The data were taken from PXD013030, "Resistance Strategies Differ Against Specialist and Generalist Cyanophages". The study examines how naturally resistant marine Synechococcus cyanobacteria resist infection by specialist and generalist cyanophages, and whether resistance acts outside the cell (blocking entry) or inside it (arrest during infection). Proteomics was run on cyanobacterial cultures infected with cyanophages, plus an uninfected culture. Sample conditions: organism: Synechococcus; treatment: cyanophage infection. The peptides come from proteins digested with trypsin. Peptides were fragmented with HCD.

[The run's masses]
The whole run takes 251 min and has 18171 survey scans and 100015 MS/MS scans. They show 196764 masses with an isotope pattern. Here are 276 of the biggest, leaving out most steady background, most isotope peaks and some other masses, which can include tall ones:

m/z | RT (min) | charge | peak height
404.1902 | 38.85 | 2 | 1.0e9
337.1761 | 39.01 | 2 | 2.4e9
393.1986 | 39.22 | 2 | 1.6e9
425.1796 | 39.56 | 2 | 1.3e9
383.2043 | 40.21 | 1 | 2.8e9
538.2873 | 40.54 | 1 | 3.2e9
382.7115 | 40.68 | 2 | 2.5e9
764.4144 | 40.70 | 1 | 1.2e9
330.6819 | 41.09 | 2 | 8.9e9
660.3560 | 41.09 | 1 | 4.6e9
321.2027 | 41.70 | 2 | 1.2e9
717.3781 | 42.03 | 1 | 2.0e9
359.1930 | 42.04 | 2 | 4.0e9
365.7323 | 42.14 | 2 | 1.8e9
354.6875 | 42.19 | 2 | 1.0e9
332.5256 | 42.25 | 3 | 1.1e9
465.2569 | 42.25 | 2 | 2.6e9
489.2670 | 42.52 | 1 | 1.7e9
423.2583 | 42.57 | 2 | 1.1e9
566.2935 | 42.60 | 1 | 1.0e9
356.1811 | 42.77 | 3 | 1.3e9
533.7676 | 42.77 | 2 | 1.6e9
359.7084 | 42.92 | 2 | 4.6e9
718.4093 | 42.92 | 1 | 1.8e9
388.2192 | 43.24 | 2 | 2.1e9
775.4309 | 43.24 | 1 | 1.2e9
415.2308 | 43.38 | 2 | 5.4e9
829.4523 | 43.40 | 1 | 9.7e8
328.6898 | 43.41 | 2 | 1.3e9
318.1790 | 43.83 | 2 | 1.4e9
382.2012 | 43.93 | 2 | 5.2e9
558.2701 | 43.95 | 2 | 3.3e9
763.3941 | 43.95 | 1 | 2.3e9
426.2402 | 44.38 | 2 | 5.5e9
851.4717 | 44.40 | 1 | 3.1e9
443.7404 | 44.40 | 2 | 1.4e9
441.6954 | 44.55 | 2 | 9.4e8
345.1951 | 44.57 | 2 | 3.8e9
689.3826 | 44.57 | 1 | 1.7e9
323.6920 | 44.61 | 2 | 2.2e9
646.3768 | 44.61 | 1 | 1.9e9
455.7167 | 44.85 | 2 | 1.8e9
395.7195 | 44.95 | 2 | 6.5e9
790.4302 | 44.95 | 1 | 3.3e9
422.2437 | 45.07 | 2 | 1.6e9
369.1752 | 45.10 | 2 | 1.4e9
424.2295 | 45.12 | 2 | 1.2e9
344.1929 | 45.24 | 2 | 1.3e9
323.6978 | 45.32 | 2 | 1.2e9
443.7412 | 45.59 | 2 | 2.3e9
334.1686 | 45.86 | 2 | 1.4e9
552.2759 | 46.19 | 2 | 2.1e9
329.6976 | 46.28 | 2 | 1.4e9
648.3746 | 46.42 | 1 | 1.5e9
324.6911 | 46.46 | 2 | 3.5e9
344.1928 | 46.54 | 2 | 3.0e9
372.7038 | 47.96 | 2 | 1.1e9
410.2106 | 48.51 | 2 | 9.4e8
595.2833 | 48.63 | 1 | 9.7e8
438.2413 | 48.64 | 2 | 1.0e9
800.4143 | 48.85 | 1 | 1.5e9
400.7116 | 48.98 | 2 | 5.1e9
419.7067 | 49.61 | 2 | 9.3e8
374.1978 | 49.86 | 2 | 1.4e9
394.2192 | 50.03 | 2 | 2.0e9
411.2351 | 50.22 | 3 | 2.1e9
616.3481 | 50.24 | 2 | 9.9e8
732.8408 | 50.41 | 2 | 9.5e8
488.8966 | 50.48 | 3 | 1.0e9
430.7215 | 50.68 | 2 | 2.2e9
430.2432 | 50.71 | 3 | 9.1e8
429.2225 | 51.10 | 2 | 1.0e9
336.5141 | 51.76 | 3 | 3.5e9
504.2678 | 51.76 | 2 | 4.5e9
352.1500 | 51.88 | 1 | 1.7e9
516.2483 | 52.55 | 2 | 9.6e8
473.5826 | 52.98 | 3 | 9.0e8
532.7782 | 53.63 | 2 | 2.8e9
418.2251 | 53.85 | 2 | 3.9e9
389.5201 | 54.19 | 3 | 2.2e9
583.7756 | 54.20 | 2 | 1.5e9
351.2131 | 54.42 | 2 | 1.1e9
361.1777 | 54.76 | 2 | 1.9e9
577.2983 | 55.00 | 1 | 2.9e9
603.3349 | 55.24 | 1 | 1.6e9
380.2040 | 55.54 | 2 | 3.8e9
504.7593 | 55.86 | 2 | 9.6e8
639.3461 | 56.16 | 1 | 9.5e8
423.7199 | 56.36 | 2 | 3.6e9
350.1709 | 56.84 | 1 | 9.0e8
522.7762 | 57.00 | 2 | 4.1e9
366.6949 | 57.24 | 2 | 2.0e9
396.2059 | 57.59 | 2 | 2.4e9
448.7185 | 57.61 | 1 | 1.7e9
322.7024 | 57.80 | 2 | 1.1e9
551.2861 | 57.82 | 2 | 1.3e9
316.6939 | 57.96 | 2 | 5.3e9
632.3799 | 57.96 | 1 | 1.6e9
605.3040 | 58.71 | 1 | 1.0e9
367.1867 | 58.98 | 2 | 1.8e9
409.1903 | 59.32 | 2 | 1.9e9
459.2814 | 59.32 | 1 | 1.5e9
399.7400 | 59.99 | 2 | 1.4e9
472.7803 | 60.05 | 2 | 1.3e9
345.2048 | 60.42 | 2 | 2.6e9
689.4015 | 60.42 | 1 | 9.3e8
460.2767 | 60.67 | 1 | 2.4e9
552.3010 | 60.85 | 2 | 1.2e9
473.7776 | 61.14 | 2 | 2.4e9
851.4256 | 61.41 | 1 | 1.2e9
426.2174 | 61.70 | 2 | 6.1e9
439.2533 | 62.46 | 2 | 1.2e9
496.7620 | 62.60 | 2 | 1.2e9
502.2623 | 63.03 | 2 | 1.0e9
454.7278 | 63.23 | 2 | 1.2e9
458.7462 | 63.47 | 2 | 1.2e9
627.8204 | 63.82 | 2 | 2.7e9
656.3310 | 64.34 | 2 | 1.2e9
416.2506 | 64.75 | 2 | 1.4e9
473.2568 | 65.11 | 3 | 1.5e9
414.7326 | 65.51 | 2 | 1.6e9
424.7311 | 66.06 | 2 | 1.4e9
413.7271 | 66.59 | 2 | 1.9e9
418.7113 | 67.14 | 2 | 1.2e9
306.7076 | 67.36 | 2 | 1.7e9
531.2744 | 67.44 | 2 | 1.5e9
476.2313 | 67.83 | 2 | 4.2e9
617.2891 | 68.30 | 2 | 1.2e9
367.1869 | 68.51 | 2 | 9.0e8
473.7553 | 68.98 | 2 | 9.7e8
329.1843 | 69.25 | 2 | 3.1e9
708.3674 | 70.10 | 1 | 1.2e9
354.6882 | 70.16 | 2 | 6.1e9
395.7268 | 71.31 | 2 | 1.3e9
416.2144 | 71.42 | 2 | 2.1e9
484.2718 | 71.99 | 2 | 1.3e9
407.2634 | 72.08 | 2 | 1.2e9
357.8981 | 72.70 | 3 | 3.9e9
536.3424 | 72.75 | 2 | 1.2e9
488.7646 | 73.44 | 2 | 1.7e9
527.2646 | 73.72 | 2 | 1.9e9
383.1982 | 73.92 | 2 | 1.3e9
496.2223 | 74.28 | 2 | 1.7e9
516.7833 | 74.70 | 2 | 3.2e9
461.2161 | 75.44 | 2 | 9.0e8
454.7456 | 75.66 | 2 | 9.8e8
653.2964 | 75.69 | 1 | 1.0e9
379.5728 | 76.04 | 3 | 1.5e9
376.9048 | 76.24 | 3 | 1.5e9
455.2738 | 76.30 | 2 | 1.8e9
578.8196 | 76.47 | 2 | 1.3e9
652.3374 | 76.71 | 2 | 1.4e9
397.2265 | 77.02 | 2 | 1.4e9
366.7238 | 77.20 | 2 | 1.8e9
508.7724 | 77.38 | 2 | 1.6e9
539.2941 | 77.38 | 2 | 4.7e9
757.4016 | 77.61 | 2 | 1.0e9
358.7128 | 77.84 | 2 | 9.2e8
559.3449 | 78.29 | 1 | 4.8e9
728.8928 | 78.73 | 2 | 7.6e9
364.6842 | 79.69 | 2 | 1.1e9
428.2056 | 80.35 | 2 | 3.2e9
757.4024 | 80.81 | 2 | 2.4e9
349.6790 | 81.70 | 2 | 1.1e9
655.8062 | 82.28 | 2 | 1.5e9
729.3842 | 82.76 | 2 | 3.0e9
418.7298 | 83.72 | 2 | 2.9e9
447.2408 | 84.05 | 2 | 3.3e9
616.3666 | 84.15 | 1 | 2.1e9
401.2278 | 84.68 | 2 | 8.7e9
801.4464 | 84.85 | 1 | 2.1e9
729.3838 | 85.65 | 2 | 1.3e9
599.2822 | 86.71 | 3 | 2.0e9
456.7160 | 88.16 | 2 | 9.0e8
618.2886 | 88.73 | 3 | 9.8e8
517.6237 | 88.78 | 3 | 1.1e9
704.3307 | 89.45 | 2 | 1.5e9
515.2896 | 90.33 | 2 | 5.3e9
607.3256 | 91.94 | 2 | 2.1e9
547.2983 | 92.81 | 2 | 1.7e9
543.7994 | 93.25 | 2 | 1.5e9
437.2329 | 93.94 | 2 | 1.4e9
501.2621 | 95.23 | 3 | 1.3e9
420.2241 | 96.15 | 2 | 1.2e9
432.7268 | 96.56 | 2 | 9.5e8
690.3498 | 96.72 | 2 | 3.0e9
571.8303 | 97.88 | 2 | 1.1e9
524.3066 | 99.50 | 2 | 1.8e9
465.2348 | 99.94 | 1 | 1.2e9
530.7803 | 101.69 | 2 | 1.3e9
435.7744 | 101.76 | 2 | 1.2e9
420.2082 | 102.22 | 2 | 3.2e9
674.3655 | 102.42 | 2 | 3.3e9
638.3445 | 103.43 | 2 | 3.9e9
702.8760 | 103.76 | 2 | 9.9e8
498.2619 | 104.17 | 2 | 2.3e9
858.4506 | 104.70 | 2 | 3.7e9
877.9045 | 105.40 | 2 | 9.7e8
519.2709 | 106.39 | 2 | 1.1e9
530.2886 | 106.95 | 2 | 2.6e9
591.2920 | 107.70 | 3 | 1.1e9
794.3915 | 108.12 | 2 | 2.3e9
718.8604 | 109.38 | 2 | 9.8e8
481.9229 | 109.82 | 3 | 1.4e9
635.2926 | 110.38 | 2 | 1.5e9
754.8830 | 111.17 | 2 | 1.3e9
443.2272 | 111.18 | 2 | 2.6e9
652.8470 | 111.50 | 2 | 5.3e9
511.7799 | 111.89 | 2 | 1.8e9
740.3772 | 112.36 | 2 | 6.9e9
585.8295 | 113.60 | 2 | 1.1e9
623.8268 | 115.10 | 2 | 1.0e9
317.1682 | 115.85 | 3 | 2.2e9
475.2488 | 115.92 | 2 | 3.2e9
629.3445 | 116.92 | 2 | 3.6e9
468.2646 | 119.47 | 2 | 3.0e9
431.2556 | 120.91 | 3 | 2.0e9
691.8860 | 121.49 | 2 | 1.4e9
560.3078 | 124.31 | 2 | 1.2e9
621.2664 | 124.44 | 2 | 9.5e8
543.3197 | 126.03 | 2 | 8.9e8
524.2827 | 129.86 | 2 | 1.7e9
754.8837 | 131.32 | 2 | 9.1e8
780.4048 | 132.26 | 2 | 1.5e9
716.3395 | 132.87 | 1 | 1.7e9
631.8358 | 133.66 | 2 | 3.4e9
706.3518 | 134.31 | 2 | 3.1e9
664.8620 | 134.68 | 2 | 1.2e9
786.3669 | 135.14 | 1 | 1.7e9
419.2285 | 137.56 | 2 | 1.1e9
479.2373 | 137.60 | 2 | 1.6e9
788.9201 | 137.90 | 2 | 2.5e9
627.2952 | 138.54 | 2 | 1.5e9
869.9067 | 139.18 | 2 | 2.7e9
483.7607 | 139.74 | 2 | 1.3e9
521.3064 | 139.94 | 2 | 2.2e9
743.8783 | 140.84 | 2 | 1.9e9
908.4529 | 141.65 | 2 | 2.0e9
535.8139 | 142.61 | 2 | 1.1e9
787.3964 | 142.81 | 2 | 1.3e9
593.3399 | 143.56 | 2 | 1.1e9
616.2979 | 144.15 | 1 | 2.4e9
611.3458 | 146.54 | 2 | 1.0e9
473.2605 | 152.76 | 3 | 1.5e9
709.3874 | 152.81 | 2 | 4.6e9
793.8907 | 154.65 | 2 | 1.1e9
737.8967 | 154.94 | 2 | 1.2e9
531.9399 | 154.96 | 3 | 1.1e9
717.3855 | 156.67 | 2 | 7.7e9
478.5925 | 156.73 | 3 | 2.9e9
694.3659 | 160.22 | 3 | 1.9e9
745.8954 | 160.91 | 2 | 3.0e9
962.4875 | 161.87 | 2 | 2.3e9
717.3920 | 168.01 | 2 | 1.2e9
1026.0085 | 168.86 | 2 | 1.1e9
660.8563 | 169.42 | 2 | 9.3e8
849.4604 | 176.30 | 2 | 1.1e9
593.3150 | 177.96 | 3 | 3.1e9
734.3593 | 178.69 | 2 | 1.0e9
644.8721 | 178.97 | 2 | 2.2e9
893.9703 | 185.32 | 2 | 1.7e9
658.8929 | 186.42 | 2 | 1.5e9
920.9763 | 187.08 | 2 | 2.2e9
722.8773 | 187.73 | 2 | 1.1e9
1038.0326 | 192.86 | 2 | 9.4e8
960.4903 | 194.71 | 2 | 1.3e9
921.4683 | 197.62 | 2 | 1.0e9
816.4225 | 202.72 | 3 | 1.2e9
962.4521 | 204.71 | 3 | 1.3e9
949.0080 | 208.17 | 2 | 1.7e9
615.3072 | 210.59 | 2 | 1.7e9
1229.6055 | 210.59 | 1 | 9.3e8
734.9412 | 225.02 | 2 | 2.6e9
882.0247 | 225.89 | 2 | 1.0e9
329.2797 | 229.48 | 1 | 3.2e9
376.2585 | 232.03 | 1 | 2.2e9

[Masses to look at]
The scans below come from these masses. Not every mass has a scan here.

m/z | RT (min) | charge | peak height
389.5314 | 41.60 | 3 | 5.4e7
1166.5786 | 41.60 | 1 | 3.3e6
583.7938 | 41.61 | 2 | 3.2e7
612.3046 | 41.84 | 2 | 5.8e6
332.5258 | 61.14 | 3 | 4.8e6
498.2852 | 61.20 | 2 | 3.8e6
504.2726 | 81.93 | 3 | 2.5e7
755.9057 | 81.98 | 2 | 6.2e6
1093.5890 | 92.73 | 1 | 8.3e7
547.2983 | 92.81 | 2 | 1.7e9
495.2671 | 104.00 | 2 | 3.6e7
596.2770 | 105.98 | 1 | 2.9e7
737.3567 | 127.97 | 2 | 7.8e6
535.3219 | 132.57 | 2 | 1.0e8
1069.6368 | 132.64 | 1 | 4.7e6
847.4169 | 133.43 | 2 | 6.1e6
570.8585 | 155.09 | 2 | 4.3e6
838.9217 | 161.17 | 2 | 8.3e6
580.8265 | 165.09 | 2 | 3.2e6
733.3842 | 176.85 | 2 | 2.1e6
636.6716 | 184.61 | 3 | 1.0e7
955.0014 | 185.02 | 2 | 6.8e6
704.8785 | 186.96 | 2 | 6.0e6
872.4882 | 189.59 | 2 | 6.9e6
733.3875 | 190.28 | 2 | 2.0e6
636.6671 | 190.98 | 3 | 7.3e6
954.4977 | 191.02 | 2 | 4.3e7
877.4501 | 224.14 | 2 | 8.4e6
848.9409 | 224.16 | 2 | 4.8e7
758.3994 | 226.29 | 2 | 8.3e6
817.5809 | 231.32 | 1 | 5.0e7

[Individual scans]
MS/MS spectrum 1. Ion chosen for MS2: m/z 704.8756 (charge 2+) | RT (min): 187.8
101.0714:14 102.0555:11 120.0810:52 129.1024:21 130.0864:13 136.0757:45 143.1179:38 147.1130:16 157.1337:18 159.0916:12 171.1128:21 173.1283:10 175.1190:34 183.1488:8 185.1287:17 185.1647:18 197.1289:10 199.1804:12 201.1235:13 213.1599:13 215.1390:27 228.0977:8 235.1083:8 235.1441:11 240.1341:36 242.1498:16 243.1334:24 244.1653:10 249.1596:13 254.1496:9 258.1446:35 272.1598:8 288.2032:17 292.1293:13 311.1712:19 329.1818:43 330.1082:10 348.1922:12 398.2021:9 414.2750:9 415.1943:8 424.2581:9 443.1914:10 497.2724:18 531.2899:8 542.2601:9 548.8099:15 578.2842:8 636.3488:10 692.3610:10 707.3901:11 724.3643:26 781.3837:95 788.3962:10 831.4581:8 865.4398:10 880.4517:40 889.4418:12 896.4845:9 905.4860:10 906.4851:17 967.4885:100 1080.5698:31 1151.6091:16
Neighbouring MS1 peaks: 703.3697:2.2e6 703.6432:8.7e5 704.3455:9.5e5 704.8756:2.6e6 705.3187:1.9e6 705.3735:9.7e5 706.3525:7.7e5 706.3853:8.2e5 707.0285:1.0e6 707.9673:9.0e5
Likeliest peptide: GSIALSVGGSYELR (high, 99%)
Fragment ions:
- 102.0555: immonium E
- 136.0757: immonium Y
- 157.1337: int. IA-CO
- 173.1283: int. SI-CO
- 175.1190: y1
- 185.1287: int. IA
- 201.1235: int. SI
- 215.1390: int. EL-CO
- 240.1341: b3-H2O
- 243.1334: int. EL
- 254.1496: int. SIA-H2O
- 258.1446: b3
- 272.1598: int. SIA
- 288.2032: y2
- 311.1712: b4-H2O
- 329.1818: b4
- 424.2581: b5-H2O
- 724.3643: y6
- 781.3837: y7
- 880.4517: y8
- 967.4885: y9
- 1080.5698: y10
- 1151.6091: y11

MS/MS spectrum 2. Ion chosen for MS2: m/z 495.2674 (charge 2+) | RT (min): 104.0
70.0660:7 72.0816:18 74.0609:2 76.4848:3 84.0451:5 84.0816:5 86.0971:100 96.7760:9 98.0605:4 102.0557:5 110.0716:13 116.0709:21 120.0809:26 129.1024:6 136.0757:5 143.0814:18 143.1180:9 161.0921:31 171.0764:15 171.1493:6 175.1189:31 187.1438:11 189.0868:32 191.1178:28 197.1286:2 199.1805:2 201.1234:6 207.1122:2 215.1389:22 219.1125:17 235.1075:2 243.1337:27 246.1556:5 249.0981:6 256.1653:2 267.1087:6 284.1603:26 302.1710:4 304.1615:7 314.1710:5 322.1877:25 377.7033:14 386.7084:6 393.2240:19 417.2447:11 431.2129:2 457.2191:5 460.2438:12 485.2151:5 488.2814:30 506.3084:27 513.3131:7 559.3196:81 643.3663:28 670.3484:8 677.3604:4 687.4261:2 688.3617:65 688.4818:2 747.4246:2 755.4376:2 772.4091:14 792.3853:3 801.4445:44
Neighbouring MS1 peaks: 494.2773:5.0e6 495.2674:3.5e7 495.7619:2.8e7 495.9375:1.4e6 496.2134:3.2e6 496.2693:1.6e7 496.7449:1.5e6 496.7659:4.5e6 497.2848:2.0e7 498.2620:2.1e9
Likeliest peptide: STLEAALER (high, 99%)
Fragment ions:
- 74.0609: immonium T
- 84.0451: immonium E-H2O
- 86.0971: immonium L/I
- 102.0557: immonium E
- 143.0814: int. AA
- 161.0921: a2
- 171.0764: b2-H2O
- 175.1189: y1
- 187.1438: int. TL-CO
- 189.0868: b2
- 197.1286: int. TL-H2O
- 215.1389: int. TL
- 243.1337: int. LE
- 256.1653: int. AAL
- 284.1603: b3-H2O
- 302.1710: b3
- 304.1615: y2
- 314.1710: int. LEA
- 417.2447: y3
- 431.2129: b4
- 488.2814: y4
- 559.3196: y5
- 670.3484: y6-H2O
- 688.3617: y6
- 801.4445: y7
Probable co-eluting peptide: AFEHIFAR, 2+, precursor 495.76. Ions: b2 219.1125, y2 246.1556, y3 393.2240, b4 485.2151, y4 506.3084, y5 643.3663, y6 772.4091

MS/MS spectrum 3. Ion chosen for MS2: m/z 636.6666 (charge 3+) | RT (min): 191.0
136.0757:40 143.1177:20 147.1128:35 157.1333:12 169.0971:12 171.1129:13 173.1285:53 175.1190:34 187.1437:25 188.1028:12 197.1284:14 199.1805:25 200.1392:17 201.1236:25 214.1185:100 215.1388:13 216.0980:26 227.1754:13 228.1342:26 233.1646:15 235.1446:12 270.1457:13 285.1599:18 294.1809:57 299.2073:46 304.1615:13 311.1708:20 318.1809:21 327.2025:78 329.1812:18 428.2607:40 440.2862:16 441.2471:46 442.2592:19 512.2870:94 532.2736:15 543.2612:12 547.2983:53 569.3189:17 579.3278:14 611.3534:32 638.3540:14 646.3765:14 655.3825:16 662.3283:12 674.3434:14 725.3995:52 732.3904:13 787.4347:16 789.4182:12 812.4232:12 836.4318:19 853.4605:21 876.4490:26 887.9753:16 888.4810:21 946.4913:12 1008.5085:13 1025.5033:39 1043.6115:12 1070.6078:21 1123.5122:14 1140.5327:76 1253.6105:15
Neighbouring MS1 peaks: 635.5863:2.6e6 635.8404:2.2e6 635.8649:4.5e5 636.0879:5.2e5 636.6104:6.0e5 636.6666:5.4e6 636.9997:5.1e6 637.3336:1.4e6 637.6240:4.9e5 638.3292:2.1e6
Likeliest peptide: GGVIINTLN[Deamidated]GDQNVAFFK (high, 99%)
Fragment ions:
- 143.1177: int. VA-CO
- 147.1128: y1
- 171.1129: int. VA
- 187.1437: int. TL-CO
- 188.1028: int. NT-CO
- 197.1284: int. TL-H2O
- 199.1805: int. II-CO
- 200.1392: int. IN-CO
- 214.1185: b3
- 215.1388: int. TL
- 216.0980: int. NT
- 227.1754: int. II
- 228.1342: int. IN
- 294.1809: y2
- 299.2073: a4
- 311.1708: int. INT-H2O
- 318.1809: int. VAF
- 327.2025: b4
- 329.1812: int. INT
- 440.2862: b5
- 441.2471: y3
- 512.2870: y4
- 611.3534: y5
- 638.3540: b7-NH3
- 655.3825: b7
- 725.3995: y6
- 836.4318: y7-NH3
- 853.4605: y7
- 1025.5033: y9
- 1123.5122: y10-NH3
- 1140.5327: y10
- 1253.6105: y11

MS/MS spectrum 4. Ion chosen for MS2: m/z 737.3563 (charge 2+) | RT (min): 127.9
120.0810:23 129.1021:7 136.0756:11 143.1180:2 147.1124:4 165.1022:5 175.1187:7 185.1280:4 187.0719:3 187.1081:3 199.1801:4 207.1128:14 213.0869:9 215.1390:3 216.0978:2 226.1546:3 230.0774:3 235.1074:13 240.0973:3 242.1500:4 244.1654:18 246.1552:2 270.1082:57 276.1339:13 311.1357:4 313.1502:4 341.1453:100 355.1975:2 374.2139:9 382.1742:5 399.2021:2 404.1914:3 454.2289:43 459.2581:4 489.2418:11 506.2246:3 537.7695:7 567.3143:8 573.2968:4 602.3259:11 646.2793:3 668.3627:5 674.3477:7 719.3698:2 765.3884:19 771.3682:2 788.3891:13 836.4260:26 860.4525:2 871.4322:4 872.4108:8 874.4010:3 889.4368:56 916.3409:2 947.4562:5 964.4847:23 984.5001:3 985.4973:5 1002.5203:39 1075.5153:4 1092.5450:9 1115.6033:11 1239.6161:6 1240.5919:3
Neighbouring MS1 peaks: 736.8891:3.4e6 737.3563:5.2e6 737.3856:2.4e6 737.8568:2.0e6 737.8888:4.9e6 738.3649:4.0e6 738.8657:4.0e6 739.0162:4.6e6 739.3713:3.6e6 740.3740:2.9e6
Likeliest peptide: AYFQQAYIDQAR (fairly high, 90%)
Fragment ions:
- 120.0810: immonium F
- 136.0756: immonium Y
- 175.1187: y1
- 207.1128: a2
- 235.1074: b2
- 246.1552: y2
- 374.2139: y3
- 382.1742: b3
- 404.1914: int. FQQ
- 489.2418: y4
- 537.7695: y9-H2O++
- 602.3259: y5
- 765.3884: y6
- 836.4260: y7
- 947.4562: y8-NH3
- 964.4847: y8
- 1075.5153: y9-NH3
- 1092.5450: y9
- 1239.6161: y10

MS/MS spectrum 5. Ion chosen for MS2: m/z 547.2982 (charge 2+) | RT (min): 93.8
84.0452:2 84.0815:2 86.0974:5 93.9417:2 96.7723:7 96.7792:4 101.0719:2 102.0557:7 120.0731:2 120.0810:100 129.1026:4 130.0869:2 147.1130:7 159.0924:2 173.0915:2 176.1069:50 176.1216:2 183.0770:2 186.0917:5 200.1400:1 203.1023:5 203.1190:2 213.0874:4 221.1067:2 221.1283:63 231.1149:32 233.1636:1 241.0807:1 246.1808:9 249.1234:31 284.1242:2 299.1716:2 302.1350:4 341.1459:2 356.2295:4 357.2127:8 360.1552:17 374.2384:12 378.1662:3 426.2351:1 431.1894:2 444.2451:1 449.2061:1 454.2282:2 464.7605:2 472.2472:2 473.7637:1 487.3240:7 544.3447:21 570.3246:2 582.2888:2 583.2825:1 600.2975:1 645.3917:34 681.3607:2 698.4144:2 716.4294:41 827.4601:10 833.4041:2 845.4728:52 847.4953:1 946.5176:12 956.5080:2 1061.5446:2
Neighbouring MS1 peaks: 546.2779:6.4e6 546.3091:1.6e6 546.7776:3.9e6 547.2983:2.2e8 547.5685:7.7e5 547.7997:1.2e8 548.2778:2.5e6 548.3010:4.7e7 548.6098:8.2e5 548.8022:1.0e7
Likeliest peptide: FTEATGIQVK (high, 99%)
Fragment ions:
- 84.0452: immonium E-H2O
- 84.0815: immonium K-NH3
- 86.0974: immonium L/I
- 101.0719: immonium Q
- 102.0557: immonium E
- 120.0810: immonium F
- 129.1026: y1-H2O
- 130.0869: y1-NH3
- 147.1130: y1
- 173.0915: int. AT
- 221.1283: a2
- 231.1149: b2-H2O
- 246.1808: y2
- 249.1234: b2
- 284.1242: int. TEA-H2O
- 299.1716: int. GIQ
- 302.1350: int. TEA
- 356.2295: y3-H2O
- 357.2127: y3-NH3
- 360.1552: b3-H2O
- 374.2384: y3
- 378.1662: b3
- 431.1894: b4-H2O
- 449.2061: b4
- 464.7605: y9-H2O++
- 473.7637: y9++
- 487.3240: y4
- 544.3447: y5
- 645.3917: y6
- 698.4144: y7-H2O
- 716.4294: y7
- 827.4601: y8-H2O
- 845.4728: y8
- 946.5176: y9

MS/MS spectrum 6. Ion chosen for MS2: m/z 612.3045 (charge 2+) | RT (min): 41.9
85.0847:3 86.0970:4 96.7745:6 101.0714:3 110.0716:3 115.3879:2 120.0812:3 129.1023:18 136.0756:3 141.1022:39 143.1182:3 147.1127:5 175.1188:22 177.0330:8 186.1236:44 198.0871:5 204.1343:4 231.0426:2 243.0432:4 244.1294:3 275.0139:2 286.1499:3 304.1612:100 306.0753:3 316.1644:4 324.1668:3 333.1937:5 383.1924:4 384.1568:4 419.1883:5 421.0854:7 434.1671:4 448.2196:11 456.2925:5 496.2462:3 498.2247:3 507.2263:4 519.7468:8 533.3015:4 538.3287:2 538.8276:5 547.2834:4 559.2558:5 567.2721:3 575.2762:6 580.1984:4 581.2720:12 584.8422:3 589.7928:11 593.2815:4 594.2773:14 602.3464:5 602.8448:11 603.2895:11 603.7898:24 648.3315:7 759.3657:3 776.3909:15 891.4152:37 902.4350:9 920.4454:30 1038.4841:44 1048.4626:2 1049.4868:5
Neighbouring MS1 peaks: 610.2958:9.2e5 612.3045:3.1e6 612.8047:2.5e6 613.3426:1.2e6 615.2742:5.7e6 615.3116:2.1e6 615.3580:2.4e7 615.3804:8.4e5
Likeliest peptide: [Carbamidomethyl]-KFDQTKDER (low, 55%) / K[Carbamidomethyl]FDQTKDER (very low, 35%)
Fragment ions for the first candidate:
- 101.0714: immonium Q
- 120.0812: immonium F
- 175.1188: y1
- 186.1236: b1
- 244.1294: int. KD
- 286.1499: y2-H2O
- 304.1612: y2
- 316.1644: b2-NH3
- 333.1937: b2
- 419.1883: y3
- 448.2196: b3
- 519.7468: y8++
- 547.2834: y4
- 559.2558: b4-NH3
- 603.7898: p-NH3++
- 648.3315: y5
- 759.3657: y6-NH3
- 776.3909: y6
- 891.4152: y7
- 902.4350: b7-H2O
- 920.4454: b7
- 1038.4841: y8
- 1049.4868: b8

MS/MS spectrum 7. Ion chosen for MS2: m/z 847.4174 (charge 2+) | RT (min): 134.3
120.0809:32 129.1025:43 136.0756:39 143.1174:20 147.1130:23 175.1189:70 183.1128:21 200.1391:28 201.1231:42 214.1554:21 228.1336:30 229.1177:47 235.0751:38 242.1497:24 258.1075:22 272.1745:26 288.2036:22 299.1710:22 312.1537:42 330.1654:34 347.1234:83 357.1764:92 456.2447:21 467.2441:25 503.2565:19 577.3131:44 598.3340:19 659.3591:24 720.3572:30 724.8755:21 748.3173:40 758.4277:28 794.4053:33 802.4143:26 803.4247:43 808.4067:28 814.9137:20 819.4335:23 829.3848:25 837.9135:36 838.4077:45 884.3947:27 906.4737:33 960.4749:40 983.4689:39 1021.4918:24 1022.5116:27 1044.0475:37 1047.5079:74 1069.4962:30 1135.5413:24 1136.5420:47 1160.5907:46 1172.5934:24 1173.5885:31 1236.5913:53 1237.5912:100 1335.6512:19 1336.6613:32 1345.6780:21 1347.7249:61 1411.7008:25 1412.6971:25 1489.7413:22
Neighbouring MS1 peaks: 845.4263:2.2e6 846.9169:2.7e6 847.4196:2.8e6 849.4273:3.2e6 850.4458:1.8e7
Likeliest peptide: SM[Oxidation]LGQLSSDAALGEAAR as its M+1 isotope (high, 99%)
Fragment ions:
- 175.1189: y1
- 235.0751: b2
- 242.1497: int. ALG
- 258.1075: int. DAA
- 299.1710: int. LGQ
- 503.2565: y5
- 598.3340: y6-H2O
- 814.9137: p-CH4SO++
- 837.9135: p-H2O++
- 838.4077: p-NH3++
- 960.4749: y10
- 1047.5079: y11
- 1160.5907: y12
- 1345.6780: y14

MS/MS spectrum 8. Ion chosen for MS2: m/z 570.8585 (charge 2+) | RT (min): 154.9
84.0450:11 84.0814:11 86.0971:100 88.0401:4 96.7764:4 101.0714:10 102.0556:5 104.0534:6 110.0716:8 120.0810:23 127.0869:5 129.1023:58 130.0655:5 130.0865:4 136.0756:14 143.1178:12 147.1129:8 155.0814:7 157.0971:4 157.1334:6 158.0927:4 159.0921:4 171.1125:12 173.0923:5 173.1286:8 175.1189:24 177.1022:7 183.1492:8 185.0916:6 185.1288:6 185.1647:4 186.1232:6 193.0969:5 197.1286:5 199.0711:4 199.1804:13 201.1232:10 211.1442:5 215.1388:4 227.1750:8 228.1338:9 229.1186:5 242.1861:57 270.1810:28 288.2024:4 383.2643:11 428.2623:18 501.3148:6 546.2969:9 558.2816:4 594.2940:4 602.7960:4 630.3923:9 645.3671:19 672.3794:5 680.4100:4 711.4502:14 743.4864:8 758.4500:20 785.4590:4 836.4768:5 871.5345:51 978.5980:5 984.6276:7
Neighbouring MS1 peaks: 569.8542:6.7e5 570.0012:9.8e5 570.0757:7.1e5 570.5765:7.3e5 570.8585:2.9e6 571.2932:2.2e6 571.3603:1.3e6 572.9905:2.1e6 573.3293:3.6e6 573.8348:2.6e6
Likeliest peptide: [Carbamidomethyl]-VLLIVNVASR (fairly high, 85%) / other (very low, 15%)
Fragment ions:
- 86.0971: immonium L/I
- 129.1023: a1
- 143.1178: int. VA-CO
- 157.0971: b1
- 158.0927: y1-NH3
- 171.1125: int. VA
- 175.1189: y1
- 199.1804: int. LL-CO
- 227.1750: int. LL
- 242.1861: a2
- 270.1810: b2
- 383.2643: b3
- 546.2969: y5
- 645.3671: y6
- 758.4500: y7
- 871.5345: y8
- 984.6276: y9

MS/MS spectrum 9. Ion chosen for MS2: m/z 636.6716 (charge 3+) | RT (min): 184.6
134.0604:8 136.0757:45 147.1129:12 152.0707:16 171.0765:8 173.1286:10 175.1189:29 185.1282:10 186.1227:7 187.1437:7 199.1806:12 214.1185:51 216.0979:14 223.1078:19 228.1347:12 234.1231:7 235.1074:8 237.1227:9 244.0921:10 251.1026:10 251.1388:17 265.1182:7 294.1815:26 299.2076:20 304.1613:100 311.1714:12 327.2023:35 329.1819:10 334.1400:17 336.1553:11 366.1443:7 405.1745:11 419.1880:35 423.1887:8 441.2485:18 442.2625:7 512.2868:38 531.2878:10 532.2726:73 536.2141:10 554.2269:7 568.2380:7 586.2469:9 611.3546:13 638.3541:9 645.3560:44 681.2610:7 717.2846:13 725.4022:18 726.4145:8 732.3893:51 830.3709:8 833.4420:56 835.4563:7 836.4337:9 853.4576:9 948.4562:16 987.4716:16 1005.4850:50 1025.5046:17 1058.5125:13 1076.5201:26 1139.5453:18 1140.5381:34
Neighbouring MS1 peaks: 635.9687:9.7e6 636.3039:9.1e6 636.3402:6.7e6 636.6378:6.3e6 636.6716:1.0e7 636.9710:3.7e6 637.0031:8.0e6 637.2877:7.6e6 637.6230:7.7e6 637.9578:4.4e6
Likeliest peptide: GGVIINTLNGDQNVAFFK as its M+1 isotope (medium, 70%) / GGVIINTLN[Deamidated]GDQNVAFFK (very low, 15%) / GGVIIN[Deamidated]TLNGDQNVAFFK (very low, 10%)
Fragment ions for the first candidate:
- 147.1129: y1
- 186.1227: a3
- 214.1185: b3
- 294.1815: y2
- 299.2076: a4
- 311.1714: int. INT-H2O
- 327.2023: b4
- 329.1819: int. INT
- 441.2485: y3
- 442.2625: int. IINT
- 512.2868: y4
- 611.3546: y5
- 638.3541: b7-NH3
- 725.4022: y6
- 836.4337: y7-NH3
- 853.4576: y7
- 1025.5046: y9
- 1139.5453: y10

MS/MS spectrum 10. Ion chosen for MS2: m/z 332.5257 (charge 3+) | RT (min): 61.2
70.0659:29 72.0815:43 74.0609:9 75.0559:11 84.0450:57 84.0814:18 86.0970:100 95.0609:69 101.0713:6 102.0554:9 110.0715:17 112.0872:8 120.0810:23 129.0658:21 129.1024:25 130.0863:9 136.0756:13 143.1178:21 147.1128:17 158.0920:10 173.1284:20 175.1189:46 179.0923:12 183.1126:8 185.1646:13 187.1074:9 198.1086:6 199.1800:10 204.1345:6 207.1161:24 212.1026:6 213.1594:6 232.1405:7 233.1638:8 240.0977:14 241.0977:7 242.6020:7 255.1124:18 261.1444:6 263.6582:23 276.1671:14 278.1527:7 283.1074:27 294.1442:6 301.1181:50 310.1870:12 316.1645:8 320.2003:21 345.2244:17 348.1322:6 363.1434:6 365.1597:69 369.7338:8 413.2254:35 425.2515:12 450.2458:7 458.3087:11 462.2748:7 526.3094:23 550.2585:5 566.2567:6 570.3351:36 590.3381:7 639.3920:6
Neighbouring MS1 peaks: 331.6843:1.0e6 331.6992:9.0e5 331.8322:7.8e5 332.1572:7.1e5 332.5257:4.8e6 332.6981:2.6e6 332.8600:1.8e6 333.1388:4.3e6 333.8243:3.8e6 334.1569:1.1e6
Likeliest peptide: EQVLLHTR (high, 99%)
Fragment ions:
- 72.0815: immonium V
- 74.0609: immonium T
- 84.0450: immonium E-H2O
- 86.0970: immonium L/I
- 101.0713: immonium Q
- 102.0554: a1
- 110.0715: immonium H
- 112.0872: immonium R-NH3
- 158.0920: y1-NH3
- 175.1189: y1
- 198.1086: y3-H2O++
- 207.1161: y3++
- 240.0977: b2-H2O
- 263.6582: y4++
- 276.1671: y2
- 320.2003: y5++
- 369.7338: y6++
- 413.2254: y3
- 425.2515: y7-NH3++
- 526.3094: y4
- 639.3920: y5

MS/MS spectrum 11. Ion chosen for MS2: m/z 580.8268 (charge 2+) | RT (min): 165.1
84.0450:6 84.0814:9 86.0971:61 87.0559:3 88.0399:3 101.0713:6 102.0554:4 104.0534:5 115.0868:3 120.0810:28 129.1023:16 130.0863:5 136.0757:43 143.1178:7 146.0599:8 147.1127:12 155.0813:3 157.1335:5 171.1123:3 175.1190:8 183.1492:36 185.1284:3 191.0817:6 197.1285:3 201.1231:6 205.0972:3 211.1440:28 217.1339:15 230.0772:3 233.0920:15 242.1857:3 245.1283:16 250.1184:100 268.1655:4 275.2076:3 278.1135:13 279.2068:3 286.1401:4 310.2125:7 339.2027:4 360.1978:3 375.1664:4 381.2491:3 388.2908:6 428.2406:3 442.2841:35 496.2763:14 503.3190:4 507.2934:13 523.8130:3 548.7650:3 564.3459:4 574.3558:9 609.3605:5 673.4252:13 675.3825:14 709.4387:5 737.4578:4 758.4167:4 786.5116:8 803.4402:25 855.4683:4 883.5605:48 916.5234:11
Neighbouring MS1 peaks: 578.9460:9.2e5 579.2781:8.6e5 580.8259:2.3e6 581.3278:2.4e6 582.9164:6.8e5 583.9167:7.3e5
Likeliest peptide: FPIGAPFNGLK (fairly high, 85%) / FPLGAPFNGLK (very low, 10%)
Fragment ions for the first candidate:
- 84.0814: immonium K-NH3
- 86.0971: immonium L/I
- 87.0559: immonium N
- 120.0810: immonium F
- 129.1023: y1-H2O
- 130.0863: y1-NH3
- 147.1127: y1
- 217.1339: a2
- 242.1857: y2-H2O
- 245.1283: b2
- 268.1655: int. PIG
- 339.2027: int. PIGA
- 507.2934: y10++
- 675.3825: y6
- 803.4402: y8
- 916.5234: y9

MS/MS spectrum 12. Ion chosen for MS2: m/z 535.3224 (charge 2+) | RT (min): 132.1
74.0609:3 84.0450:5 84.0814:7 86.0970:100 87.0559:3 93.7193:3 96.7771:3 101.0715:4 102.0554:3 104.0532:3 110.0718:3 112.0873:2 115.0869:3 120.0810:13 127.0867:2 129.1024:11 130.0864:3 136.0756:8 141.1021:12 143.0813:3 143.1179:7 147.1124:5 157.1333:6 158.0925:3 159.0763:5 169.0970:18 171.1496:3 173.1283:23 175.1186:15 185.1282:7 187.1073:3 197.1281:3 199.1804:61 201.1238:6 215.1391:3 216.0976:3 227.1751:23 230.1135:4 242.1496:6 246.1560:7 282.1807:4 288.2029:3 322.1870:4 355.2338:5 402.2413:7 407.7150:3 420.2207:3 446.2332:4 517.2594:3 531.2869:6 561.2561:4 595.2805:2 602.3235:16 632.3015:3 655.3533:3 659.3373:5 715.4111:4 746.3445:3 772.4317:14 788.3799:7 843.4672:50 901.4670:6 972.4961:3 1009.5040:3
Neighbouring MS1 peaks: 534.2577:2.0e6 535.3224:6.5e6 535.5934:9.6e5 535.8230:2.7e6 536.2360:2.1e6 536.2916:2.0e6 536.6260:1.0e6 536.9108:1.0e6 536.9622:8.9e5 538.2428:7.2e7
Likeliest peptide: LIAGLAEINR (high, 99%)
Fragment ions:
- 84.0450: immonium E-H2O
- 86.0970: immonium L/I
- 87.0559: immonium N
- 102.0554: immonium E
- 112.0873: immonium R-NH3
- 157.1333: int. IA-CO
- 158.0925: y1-NH3
- 175.1186: y1
- 185.1282: int. IA
- 199.1804: a2
- 227.1751: b2
- 242.1496: int. IAG
- 355.2338: b4
- 402.2413: y3
- 531.2869: y4
- 602.3235: y5
- 715.4111: y6
- 772.4317: y7
- 843.4672: y8

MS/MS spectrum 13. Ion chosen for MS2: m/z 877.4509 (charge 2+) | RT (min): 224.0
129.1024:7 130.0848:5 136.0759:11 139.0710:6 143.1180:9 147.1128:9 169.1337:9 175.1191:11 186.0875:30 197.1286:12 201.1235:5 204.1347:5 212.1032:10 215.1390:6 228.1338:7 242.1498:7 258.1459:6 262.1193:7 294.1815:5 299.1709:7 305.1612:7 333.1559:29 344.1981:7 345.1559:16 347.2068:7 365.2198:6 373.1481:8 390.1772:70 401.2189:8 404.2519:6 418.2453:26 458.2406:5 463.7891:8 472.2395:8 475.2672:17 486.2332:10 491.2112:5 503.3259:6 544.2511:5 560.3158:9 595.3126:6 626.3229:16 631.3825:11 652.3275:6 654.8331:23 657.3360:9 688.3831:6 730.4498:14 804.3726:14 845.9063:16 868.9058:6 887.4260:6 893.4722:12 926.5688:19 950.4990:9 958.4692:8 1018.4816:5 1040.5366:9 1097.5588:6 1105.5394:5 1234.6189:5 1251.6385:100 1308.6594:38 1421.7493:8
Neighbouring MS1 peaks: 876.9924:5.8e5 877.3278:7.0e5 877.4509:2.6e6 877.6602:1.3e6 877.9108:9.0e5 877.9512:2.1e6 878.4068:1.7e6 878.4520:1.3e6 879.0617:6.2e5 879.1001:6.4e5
Likeliest peptide: [Carbamidomethyl]-AGFGLPNFGQLTEAFK (medium, 70%) / other (very low, 30%)
Fragment ions:
- 129.1024: y1-H2O
- 130.0848: y1-NH3
- 147.1128: y1
- 186.0875: b2
- 262.1193: int. GFG
- 294.1815: y2
- 299.1709: int. GQL
- 305.1612: a3
- 333.1559: b3
- 347.2068: y3-H2O
- 365.2198: y3
- 390.1772: b4
- 472.2395: int. QLTE
- 544.2511: int. PNFGQ
- 595.3126: y5
- 626.3229: y11++
- 657.3360: int. PNFGQL
- 893.4722: y8
- 1040.5366: y9
- 1234.6189: y11-NH3
- 1251.6385: y11
- 1421.7493: y13

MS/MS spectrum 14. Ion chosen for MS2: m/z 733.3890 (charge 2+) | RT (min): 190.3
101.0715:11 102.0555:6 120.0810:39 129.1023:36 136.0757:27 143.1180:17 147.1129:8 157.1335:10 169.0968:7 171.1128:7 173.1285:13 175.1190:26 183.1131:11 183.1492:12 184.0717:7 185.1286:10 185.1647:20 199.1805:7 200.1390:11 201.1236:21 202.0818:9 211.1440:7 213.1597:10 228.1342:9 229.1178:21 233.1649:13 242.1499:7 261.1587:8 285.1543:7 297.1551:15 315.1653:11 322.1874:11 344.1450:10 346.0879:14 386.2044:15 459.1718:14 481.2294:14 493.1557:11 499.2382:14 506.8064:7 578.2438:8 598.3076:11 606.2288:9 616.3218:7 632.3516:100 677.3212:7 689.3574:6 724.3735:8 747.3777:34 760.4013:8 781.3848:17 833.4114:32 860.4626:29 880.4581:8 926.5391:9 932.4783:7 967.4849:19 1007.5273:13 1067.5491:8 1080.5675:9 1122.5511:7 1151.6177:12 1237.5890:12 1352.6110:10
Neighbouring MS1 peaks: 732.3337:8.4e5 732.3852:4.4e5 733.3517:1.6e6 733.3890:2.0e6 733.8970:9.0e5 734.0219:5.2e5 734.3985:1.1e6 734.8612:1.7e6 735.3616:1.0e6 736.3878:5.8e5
Compared with scan 1, the neutral mass is about 57.03 Da heavier. Recurring here: that scan's y1, y6, y7, y8, y9, y10 and y11. Shifted by that mass: scan 1's b3 to 315.1653, b4 to 386.2044.
Likeliest peptide: [Carbamidomethyl]-GSIALSVGGSYELR (medium, 70%) / other (very low, 30%)
Fragment ions:
- 102.0555: immonium E
- 136.0757: immonium Y
- 175.1190: y1
- 184.0717: b2-H2O
- 202.0818: b2
- 297.1551: b3-H2O
- 315.1653: b3
- 386.2044: b4
- 724.3735: y6
- 781.3848: y7
- 880.4581: y8
- 967.4849: y9
- 1080.5675: y10
- 1151.6177: y11

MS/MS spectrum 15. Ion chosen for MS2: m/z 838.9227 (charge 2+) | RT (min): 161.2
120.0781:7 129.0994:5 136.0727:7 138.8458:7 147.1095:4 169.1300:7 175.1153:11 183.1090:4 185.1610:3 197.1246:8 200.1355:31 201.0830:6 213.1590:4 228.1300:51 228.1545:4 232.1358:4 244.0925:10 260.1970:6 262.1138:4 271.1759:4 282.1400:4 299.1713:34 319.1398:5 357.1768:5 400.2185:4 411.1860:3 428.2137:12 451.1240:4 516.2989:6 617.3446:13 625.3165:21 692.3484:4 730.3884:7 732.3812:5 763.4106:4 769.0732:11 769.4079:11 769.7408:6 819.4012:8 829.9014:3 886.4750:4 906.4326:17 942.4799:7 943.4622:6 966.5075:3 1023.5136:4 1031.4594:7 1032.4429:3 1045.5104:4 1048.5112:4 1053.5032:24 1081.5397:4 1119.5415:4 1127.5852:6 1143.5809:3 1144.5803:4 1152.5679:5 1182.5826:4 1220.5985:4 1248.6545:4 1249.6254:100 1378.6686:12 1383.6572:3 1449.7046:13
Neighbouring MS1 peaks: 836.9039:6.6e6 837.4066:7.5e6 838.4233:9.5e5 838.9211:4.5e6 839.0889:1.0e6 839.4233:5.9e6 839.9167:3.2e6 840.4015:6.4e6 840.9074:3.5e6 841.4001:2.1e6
Likeliest peptide: NLAEPVFSSDTPMIR (high, 99%)
Fragment ions:
- 271.1759: a3
- 299.1713: b3
- 400.2185: a4
- 411.1860: b4-NH3
- 428.2137: b4
- 516.2989: y4
- 617.3446: y5
- 625.3165: y11++
- 819.4012: y7
- 906.4326: y8
- 1053.5032: y9
- 1152.5679: y10
- 1249.6254: y11
- 1378.6686: y12
- 1449.7046: y13

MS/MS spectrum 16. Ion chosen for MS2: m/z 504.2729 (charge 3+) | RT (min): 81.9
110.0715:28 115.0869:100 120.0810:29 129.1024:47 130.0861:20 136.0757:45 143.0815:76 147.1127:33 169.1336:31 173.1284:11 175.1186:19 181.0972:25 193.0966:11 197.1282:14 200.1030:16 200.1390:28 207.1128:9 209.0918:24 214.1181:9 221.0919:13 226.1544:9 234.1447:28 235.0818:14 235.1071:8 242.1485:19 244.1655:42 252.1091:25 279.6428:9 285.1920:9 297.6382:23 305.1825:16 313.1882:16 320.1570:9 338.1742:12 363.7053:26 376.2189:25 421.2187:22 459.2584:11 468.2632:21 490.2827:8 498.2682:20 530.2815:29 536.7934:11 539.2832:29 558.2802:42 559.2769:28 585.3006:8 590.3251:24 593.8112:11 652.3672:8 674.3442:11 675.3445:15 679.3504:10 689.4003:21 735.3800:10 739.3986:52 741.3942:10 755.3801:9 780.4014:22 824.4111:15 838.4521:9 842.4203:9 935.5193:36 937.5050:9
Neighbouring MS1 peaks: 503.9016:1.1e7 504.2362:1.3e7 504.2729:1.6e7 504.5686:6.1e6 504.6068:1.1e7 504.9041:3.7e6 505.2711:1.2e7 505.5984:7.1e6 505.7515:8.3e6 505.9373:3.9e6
Likeliest peptide: QPVNHPVSLYAASK (high, 99%)
Fragment ions:
- 110.0715: immonium H
- 129.1024: y1-H2O
- 130.0861: y1-NH3
- 136.0757: immonium Y
- 147.1127: y1
- 209.0918: b2-NH3
- 234.1447: y2
- 279.6428: b5-H2O++
- 305.1825: y3
- 376.2189: y4
- 421.2187: b4-H2O
- 459.2584: y9-H2O++
- 468.2632: y9++
- 498.2682: p-H2O+++
- 536.7934: y10++
- 539.2832: y5
- 558.2802: b5-H2O
- 585.3006: y11-NH3++
- 593.8112: y11++
- 652.3672: y6
- 674.3442: b13-NH3++
- 739.3986: y7
- 755.3801: b7-NH3
- 842.4203: b8-NH3
- 935.5193: y9

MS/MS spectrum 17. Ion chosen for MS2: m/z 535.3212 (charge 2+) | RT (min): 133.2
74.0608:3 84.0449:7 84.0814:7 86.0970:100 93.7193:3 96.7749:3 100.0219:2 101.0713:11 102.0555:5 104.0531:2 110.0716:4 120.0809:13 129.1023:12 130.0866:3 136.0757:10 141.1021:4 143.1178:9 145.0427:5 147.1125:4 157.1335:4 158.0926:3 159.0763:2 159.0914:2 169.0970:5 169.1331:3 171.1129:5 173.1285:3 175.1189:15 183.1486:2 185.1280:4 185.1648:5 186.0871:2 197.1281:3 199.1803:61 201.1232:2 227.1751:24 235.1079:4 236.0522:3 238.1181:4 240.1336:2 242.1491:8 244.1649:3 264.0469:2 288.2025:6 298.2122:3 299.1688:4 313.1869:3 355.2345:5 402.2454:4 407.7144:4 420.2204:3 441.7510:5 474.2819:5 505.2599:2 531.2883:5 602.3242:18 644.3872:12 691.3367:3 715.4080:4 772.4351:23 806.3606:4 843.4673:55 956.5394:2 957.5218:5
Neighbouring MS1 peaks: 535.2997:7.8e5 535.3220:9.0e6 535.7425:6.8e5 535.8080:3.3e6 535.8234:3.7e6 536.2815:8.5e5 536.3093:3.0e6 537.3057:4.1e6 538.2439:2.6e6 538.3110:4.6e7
The same precursor as scan 12. Recurring here: that scan's b4, y1, y3, y4, y5, y6, y7 and y8.
Likeliest peptide: LIAGLAEINR (high, 98%)
Fragment ions:
- 84.0449: immonium E-H2O
- 86.0970: immonium L/I
- 102.0555: immonium E
- 143.1178: int. GL-CO
- 157.1335: int. IA-CO
- 158.0926: y1-NH3
- 171.1129: int. GL
- 175.1189: y1
- 185.1280: int. IA
- 199.1803: a2
- 227.1751: b2
- 242.1491: int. IAG
- 298.2122: b3
- 313.1869: int. AGLA
- 355.2345: b4
- 402.2454: y3
- 531.2883: y4
- 602.3242: y5
- 715.4080: y6
- 772.4351: y7
- 843.4673: y8

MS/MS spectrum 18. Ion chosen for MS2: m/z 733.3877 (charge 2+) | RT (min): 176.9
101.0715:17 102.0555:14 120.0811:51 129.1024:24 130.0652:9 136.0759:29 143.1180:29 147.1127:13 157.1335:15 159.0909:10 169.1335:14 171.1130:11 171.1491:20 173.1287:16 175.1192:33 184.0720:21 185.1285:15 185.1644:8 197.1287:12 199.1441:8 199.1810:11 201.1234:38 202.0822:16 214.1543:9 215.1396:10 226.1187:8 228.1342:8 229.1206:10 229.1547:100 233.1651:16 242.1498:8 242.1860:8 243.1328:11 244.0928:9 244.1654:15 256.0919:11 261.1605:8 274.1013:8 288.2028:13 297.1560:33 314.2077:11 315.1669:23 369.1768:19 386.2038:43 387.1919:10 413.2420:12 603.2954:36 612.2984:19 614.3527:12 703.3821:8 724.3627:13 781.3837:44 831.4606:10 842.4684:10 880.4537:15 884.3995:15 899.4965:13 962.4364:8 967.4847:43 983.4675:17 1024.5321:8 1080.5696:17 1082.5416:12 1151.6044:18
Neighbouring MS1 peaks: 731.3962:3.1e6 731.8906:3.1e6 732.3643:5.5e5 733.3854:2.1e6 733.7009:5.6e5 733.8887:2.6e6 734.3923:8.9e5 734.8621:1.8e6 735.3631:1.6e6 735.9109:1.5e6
Relative to scan 1, this peptide measures about 57.02 Da heavier. Recurring here: that scan's y1, y2, y6, y7, y8, y9, y10 and y11. Shifted by that mass: that scan's b3 to 315.1669, b4 to 386.2038.
Likeliest peptide: [Carbamidomethyl]-GSIALSVGGSYELR (medium, 70%) / other (very low, 30%)
Fragment ions:
- 102.0555: immonium E
- 136.0759: immonium Y
- 175.1192: y1
- 184.0720: b2-H2O
- 202.0822: b2
- 288.2028: y2
- 297.1560: b3-H2O
- 315.1669: b3
- 386.2038: b4
- 724.3627: y6
- 781.3837: y7
- 880.4537: y8
- 967.4847: y9
- 1080.5696: y10
- 1151.6044: y11

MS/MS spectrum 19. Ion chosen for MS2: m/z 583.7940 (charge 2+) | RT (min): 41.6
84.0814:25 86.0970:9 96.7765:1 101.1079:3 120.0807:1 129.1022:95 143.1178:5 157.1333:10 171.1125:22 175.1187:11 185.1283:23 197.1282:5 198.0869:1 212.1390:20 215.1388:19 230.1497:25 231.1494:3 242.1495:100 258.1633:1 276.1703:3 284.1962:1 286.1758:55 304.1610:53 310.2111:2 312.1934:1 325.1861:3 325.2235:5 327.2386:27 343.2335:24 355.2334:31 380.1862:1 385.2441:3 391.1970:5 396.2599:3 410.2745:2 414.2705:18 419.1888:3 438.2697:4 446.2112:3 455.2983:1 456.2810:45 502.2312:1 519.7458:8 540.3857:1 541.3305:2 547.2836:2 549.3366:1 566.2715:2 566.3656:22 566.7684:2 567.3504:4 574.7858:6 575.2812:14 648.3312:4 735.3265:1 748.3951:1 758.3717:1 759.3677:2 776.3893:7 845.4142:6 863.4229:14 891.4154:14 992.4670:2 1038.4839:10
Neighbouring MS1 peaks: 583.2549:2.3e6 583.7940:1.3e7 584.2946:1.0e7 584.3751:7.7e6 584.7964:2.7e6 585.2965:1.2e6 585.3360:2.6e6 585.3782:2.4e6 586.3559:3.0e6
Likeliest peptide: KFDQTKDER (high, 99%)
Fragment ions:
- 84.0814: immonium K-NH3
- 101.1079: a1
- 120.0807: immonium F
- 175.1187: y1
- 258.1633: b2-H2O
- 276.1703: b2
- 304.1610: y2
- 380.1862: y6-NH3++
- 391.1970: b3
- 419.1888: y3
- 446.2112: y7++
- 502.2312: b4-NH3
- 519.7458: y8++
- 547.2836: y4
- 574.7858: p-H2O++
- 575.2812: p-NH3++
- 648.3312: y5
- 748.3951: b6
- 758.3717: y6-H2O
- 759.3677: y6-NH3
- 776.3893: y6
- 845.4142: b7-H2O
- 863.4229: b7
- 891.4154: y7
- 992.4670: b8
- 1038.4839: y8

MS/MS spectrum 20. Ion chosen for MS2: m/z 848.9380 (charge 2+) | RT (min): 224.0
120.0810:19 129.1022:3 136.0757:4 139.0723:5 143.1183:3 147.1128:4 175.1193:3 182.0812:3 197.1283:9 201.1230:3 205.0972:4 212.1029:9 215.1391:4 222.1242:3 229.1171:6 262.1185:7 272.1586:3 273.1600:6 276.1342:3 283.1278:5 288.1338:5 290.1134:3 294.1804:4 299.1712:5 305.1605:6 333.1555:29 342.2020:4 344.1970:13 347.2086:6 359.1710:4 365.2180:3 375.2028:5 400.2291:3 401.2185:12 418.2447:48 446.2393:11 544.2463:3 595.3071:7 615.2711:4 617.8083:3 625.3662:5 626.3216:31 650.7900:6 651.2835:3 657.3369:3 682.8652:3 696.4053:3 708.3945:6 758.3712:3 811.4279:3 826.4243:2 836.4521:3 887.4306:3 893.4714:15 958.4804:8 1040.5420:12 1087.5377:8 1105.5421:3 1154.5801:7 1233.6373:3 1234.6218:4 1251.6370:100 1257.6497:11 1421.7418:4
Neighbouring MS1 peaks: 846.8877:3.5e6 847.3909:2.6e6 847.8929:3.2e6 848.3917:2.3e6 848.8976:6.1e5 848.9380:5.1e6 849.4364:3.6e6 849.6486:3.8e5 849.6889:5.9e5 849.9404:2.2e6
Likeliest peptide: AGFGLPNFGQLTEAFK (high, 99%)
Fragment ions:
- 120.0810: immonium F
- 129.1022: y1-H2O
- 147.1128: y1
- 197.1283: int. LT-H2O
- 205.0972: int. GF
- 212.1029: int. PN
- 215.1391: int. LT
- 262.1185: int. NF
- 276.1342: b3
- 294.1804: y2
- 299.1712: int. GQL
- 305.1605: a4
- 333.1555: b4
- 347.2086: y3-H2O
- 359.1710: int. PNF
- 365.2180: y3
- 375.2028: int. GFGL
- 418.2447: a5
- 446.2393: b5
- 595.3071: y5
- 617.8083: y11-NH3++
- 626.3216: y11++
- 657.3369: b7
- 682.8652: y12++
- 708.3945: y6
- 836.4521: y7
- 893.4714: y8
- 1040.5420: y9
- 1154.5801: y10
- 1251.6370: y11
- 1421.7418: y13

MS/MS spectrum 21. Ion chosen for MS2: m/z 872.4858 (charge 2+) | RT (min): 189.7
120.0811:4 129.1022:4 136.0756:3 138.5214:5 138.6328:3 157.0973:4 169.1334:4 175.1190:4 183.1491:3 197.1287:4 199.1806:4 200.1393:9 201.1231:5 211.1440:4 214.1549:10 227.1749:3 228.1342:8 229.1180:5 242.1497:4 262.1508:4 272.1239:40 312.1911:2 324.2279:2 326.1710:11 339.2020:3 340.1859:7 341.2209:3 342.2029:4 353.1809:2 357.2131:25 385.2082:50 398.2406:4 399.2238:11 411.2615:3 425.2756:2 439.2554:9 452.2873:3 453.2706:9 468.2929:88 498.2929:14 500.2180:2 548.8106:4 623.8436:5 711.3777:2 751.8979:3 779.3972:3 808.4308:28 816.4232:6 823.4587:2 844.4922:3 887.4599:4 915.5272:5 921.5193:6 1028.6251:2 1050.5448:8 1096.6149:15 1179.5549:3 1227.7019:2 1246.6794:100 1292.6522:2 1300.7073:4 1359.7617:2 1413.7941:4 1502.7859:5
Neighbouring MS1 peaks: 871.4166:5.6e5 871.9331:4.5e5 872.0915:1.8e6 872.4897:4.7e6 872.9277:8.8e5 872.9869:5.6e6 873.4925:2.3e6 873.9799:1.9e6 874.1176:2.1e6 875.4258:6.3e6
Likeliest peptide: GVDLIPVEIPGADPPVR (high, 99%)
Fragment ions:
- 129.1022: a2
- 157.0973: b2
- 169.1334: int. PV-CO
- 175.1190: y1
- 183.1491: int. IP-CO
- 197.1287: int. PV
- 199.1806: int. LI-CO
- 201.1231: int. DL-CO
- 211.1440: int. IP
- 227.1749: int. LI
- 229.1180: int. DL
- 272.1239: b3
- 324.2279: int. LIP
- 326.1710: int. PVE
- 339.2020: int. IPGA
- 340.1859: int. EIP
- 342.2029: int. DLI
- 357.2131: a4
- 385.2082: b4
- 439.2554: int. DLIP
- 468.2929: y4
- 498.2929: b5
- 623.8436: y12++
- 711.3777: y7
- 808.4308: y8
- 823.4587: b8
- 921.5193: y9
- 1246.6794: y12
- 1359.7617: y13

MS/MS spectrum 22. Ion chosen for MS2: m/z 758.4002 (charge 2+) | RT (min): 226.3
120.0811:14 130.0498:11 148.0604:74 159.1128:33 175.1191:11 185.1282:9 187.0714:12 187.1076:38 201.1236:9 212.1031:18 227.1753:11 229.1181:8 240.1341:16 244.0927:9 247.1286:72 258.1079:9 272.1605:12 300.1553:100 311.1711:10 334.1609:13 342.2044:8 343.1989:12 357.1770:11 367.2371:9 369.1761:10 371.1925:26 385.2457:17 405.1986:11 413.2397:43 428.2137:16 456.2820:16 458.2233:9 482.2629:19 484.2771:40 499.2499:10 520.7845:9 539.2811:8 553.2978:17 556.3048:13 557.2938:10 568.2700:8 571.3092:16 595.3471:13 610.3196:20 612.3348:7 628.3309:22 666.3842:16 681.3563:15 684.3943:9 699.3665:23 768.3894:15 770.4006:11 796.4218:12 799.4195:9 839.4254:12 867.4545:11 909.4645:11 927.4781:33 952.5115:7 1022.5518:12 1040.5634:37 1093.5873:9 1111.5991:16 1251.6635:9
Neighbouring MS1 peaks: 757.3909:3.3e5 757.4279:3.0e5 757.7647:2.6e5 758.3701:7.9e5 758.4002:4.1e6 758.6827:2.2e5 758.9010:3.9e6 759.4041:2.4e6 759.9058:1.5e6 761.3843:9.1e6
Likeliest peptide: none found

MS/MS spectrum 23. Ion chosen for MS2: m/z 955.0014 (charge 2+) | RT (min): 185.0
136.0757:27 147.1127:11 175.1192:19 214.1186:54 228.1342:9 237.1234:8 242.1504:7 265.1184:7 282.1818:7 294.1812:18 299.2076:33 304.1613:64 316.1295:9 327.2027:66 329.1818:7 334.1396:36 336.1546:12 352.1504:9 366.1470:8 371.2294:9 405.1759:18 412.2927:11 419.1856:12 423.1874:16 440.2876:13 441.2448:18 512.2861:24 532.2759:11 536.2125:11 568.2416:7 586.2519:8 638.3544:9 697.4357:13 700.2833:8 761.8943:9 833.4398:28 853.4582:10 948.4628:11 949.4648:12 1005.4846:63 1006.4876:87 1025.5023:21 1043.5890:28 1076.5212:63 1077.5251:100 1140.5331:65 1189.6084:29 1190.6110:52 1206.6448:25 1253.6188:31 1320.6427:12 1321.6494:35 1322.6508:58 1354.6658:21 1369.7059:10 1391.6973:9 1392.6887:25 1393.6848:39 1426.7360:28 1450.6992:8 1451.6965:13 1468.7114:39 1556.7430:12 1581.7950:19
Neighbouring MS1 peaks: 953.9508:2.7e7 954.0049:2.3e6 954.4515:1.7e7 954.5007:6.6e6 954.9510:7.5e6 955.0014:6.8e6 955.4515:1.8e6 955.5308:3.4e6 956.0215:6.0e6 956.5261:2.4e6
Likeliest peptide: GGVIINTLN[Deamidated]GDQNVAFFK as its M+1 isotope (fairly high, 90%)
Fragment ions:
- 147.1127: y1
- 214.1186: b3
- 294.1812: y2
- 299.2076: a4
- 327.2027: b4
- 329.1818: int. INT
- 412.2927: a5
- 440.2876: b5
- 441.2448: y3
- 512.2861: y4
- 638.3544: b7-NH3
- 853.4582: y7
- 1025.5023: y9
- 1140.5331: y10
- 1253.6188: y11
- 1354.6658: y12
- 1468.7114: y13
- 1581.7950: y14

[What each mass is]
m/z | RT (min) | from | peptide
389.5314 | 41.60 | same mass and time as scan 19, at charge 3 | KFDQTKDER
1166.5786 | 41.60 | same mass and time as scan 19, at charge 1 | KFDQTKDER
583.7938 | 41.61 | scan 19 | KFDQTKDER
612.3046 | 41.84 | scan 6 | [Carbamidomethyl]-KFDQTKDER (site uncertain)
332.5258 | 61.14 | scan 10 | EQVLLHTR
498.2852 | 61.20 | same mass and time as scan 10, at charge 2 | EQVLLHTR
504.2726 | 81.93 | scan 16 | QPVNHPVSLYAASK
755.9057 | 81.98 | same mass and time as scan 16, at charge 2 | QPVNHPVSLYAASK
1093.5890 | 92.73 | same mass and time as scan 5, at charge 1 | FTEATGIQVK
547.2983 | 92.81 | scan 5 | FTEATGIQVK
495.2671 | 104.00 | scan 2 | STLEAALER
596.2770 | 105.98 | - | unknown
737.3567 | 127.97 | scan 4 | AYFQQAYIDQAR
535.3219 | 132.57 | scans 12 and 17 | LIAGLAEINR
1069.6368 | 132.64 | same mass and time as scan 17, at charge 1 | LIAGLAEINR
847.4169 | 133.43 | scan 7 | SM[Oxidation]LGQLSSDAALGEAAR as its M+1 isotope
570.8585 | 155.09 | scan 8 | [Carbamidomethyl]-VLLIVNVASR
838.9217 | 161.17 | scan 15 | NLAEPVFSSDTPMIR
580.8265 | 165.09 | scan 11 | FPIGAPFNGLK
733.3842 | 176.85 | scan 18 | [Carbamidomethyl]-GSIALSVGGSYELR (uncertain)
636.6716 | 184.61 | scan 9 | GGVIINTLNGDQNVAFFK as its M+1 isotope (uncertain)
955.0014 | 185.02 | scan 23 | GGVIINTLN[Deamidated]GDQNVAFFK as its M+1 isotope
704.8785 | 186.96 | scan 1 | GSIALSVGGSYELR
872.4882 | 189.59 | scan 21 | GVDLIPVEIPGADPPVR
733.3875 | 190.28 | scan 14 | [Carbamidomethyl]-GSIALSVGGSYELR (uncertain)
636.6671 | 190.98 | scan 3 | GGVIINTLN[Deamidated]GDQNVAFFK
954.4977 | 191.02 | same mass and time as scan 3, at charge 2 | GGVIINTLN[Deamidated]GDQNVAFFK
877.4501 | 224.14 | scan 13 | [Carbamidomethyl]-AGFGLPNFGQLTEAFK (uncertain)
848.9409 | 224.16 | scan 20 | AGFGLPNFGQLTEAFK
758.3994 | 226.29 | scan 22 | unknown
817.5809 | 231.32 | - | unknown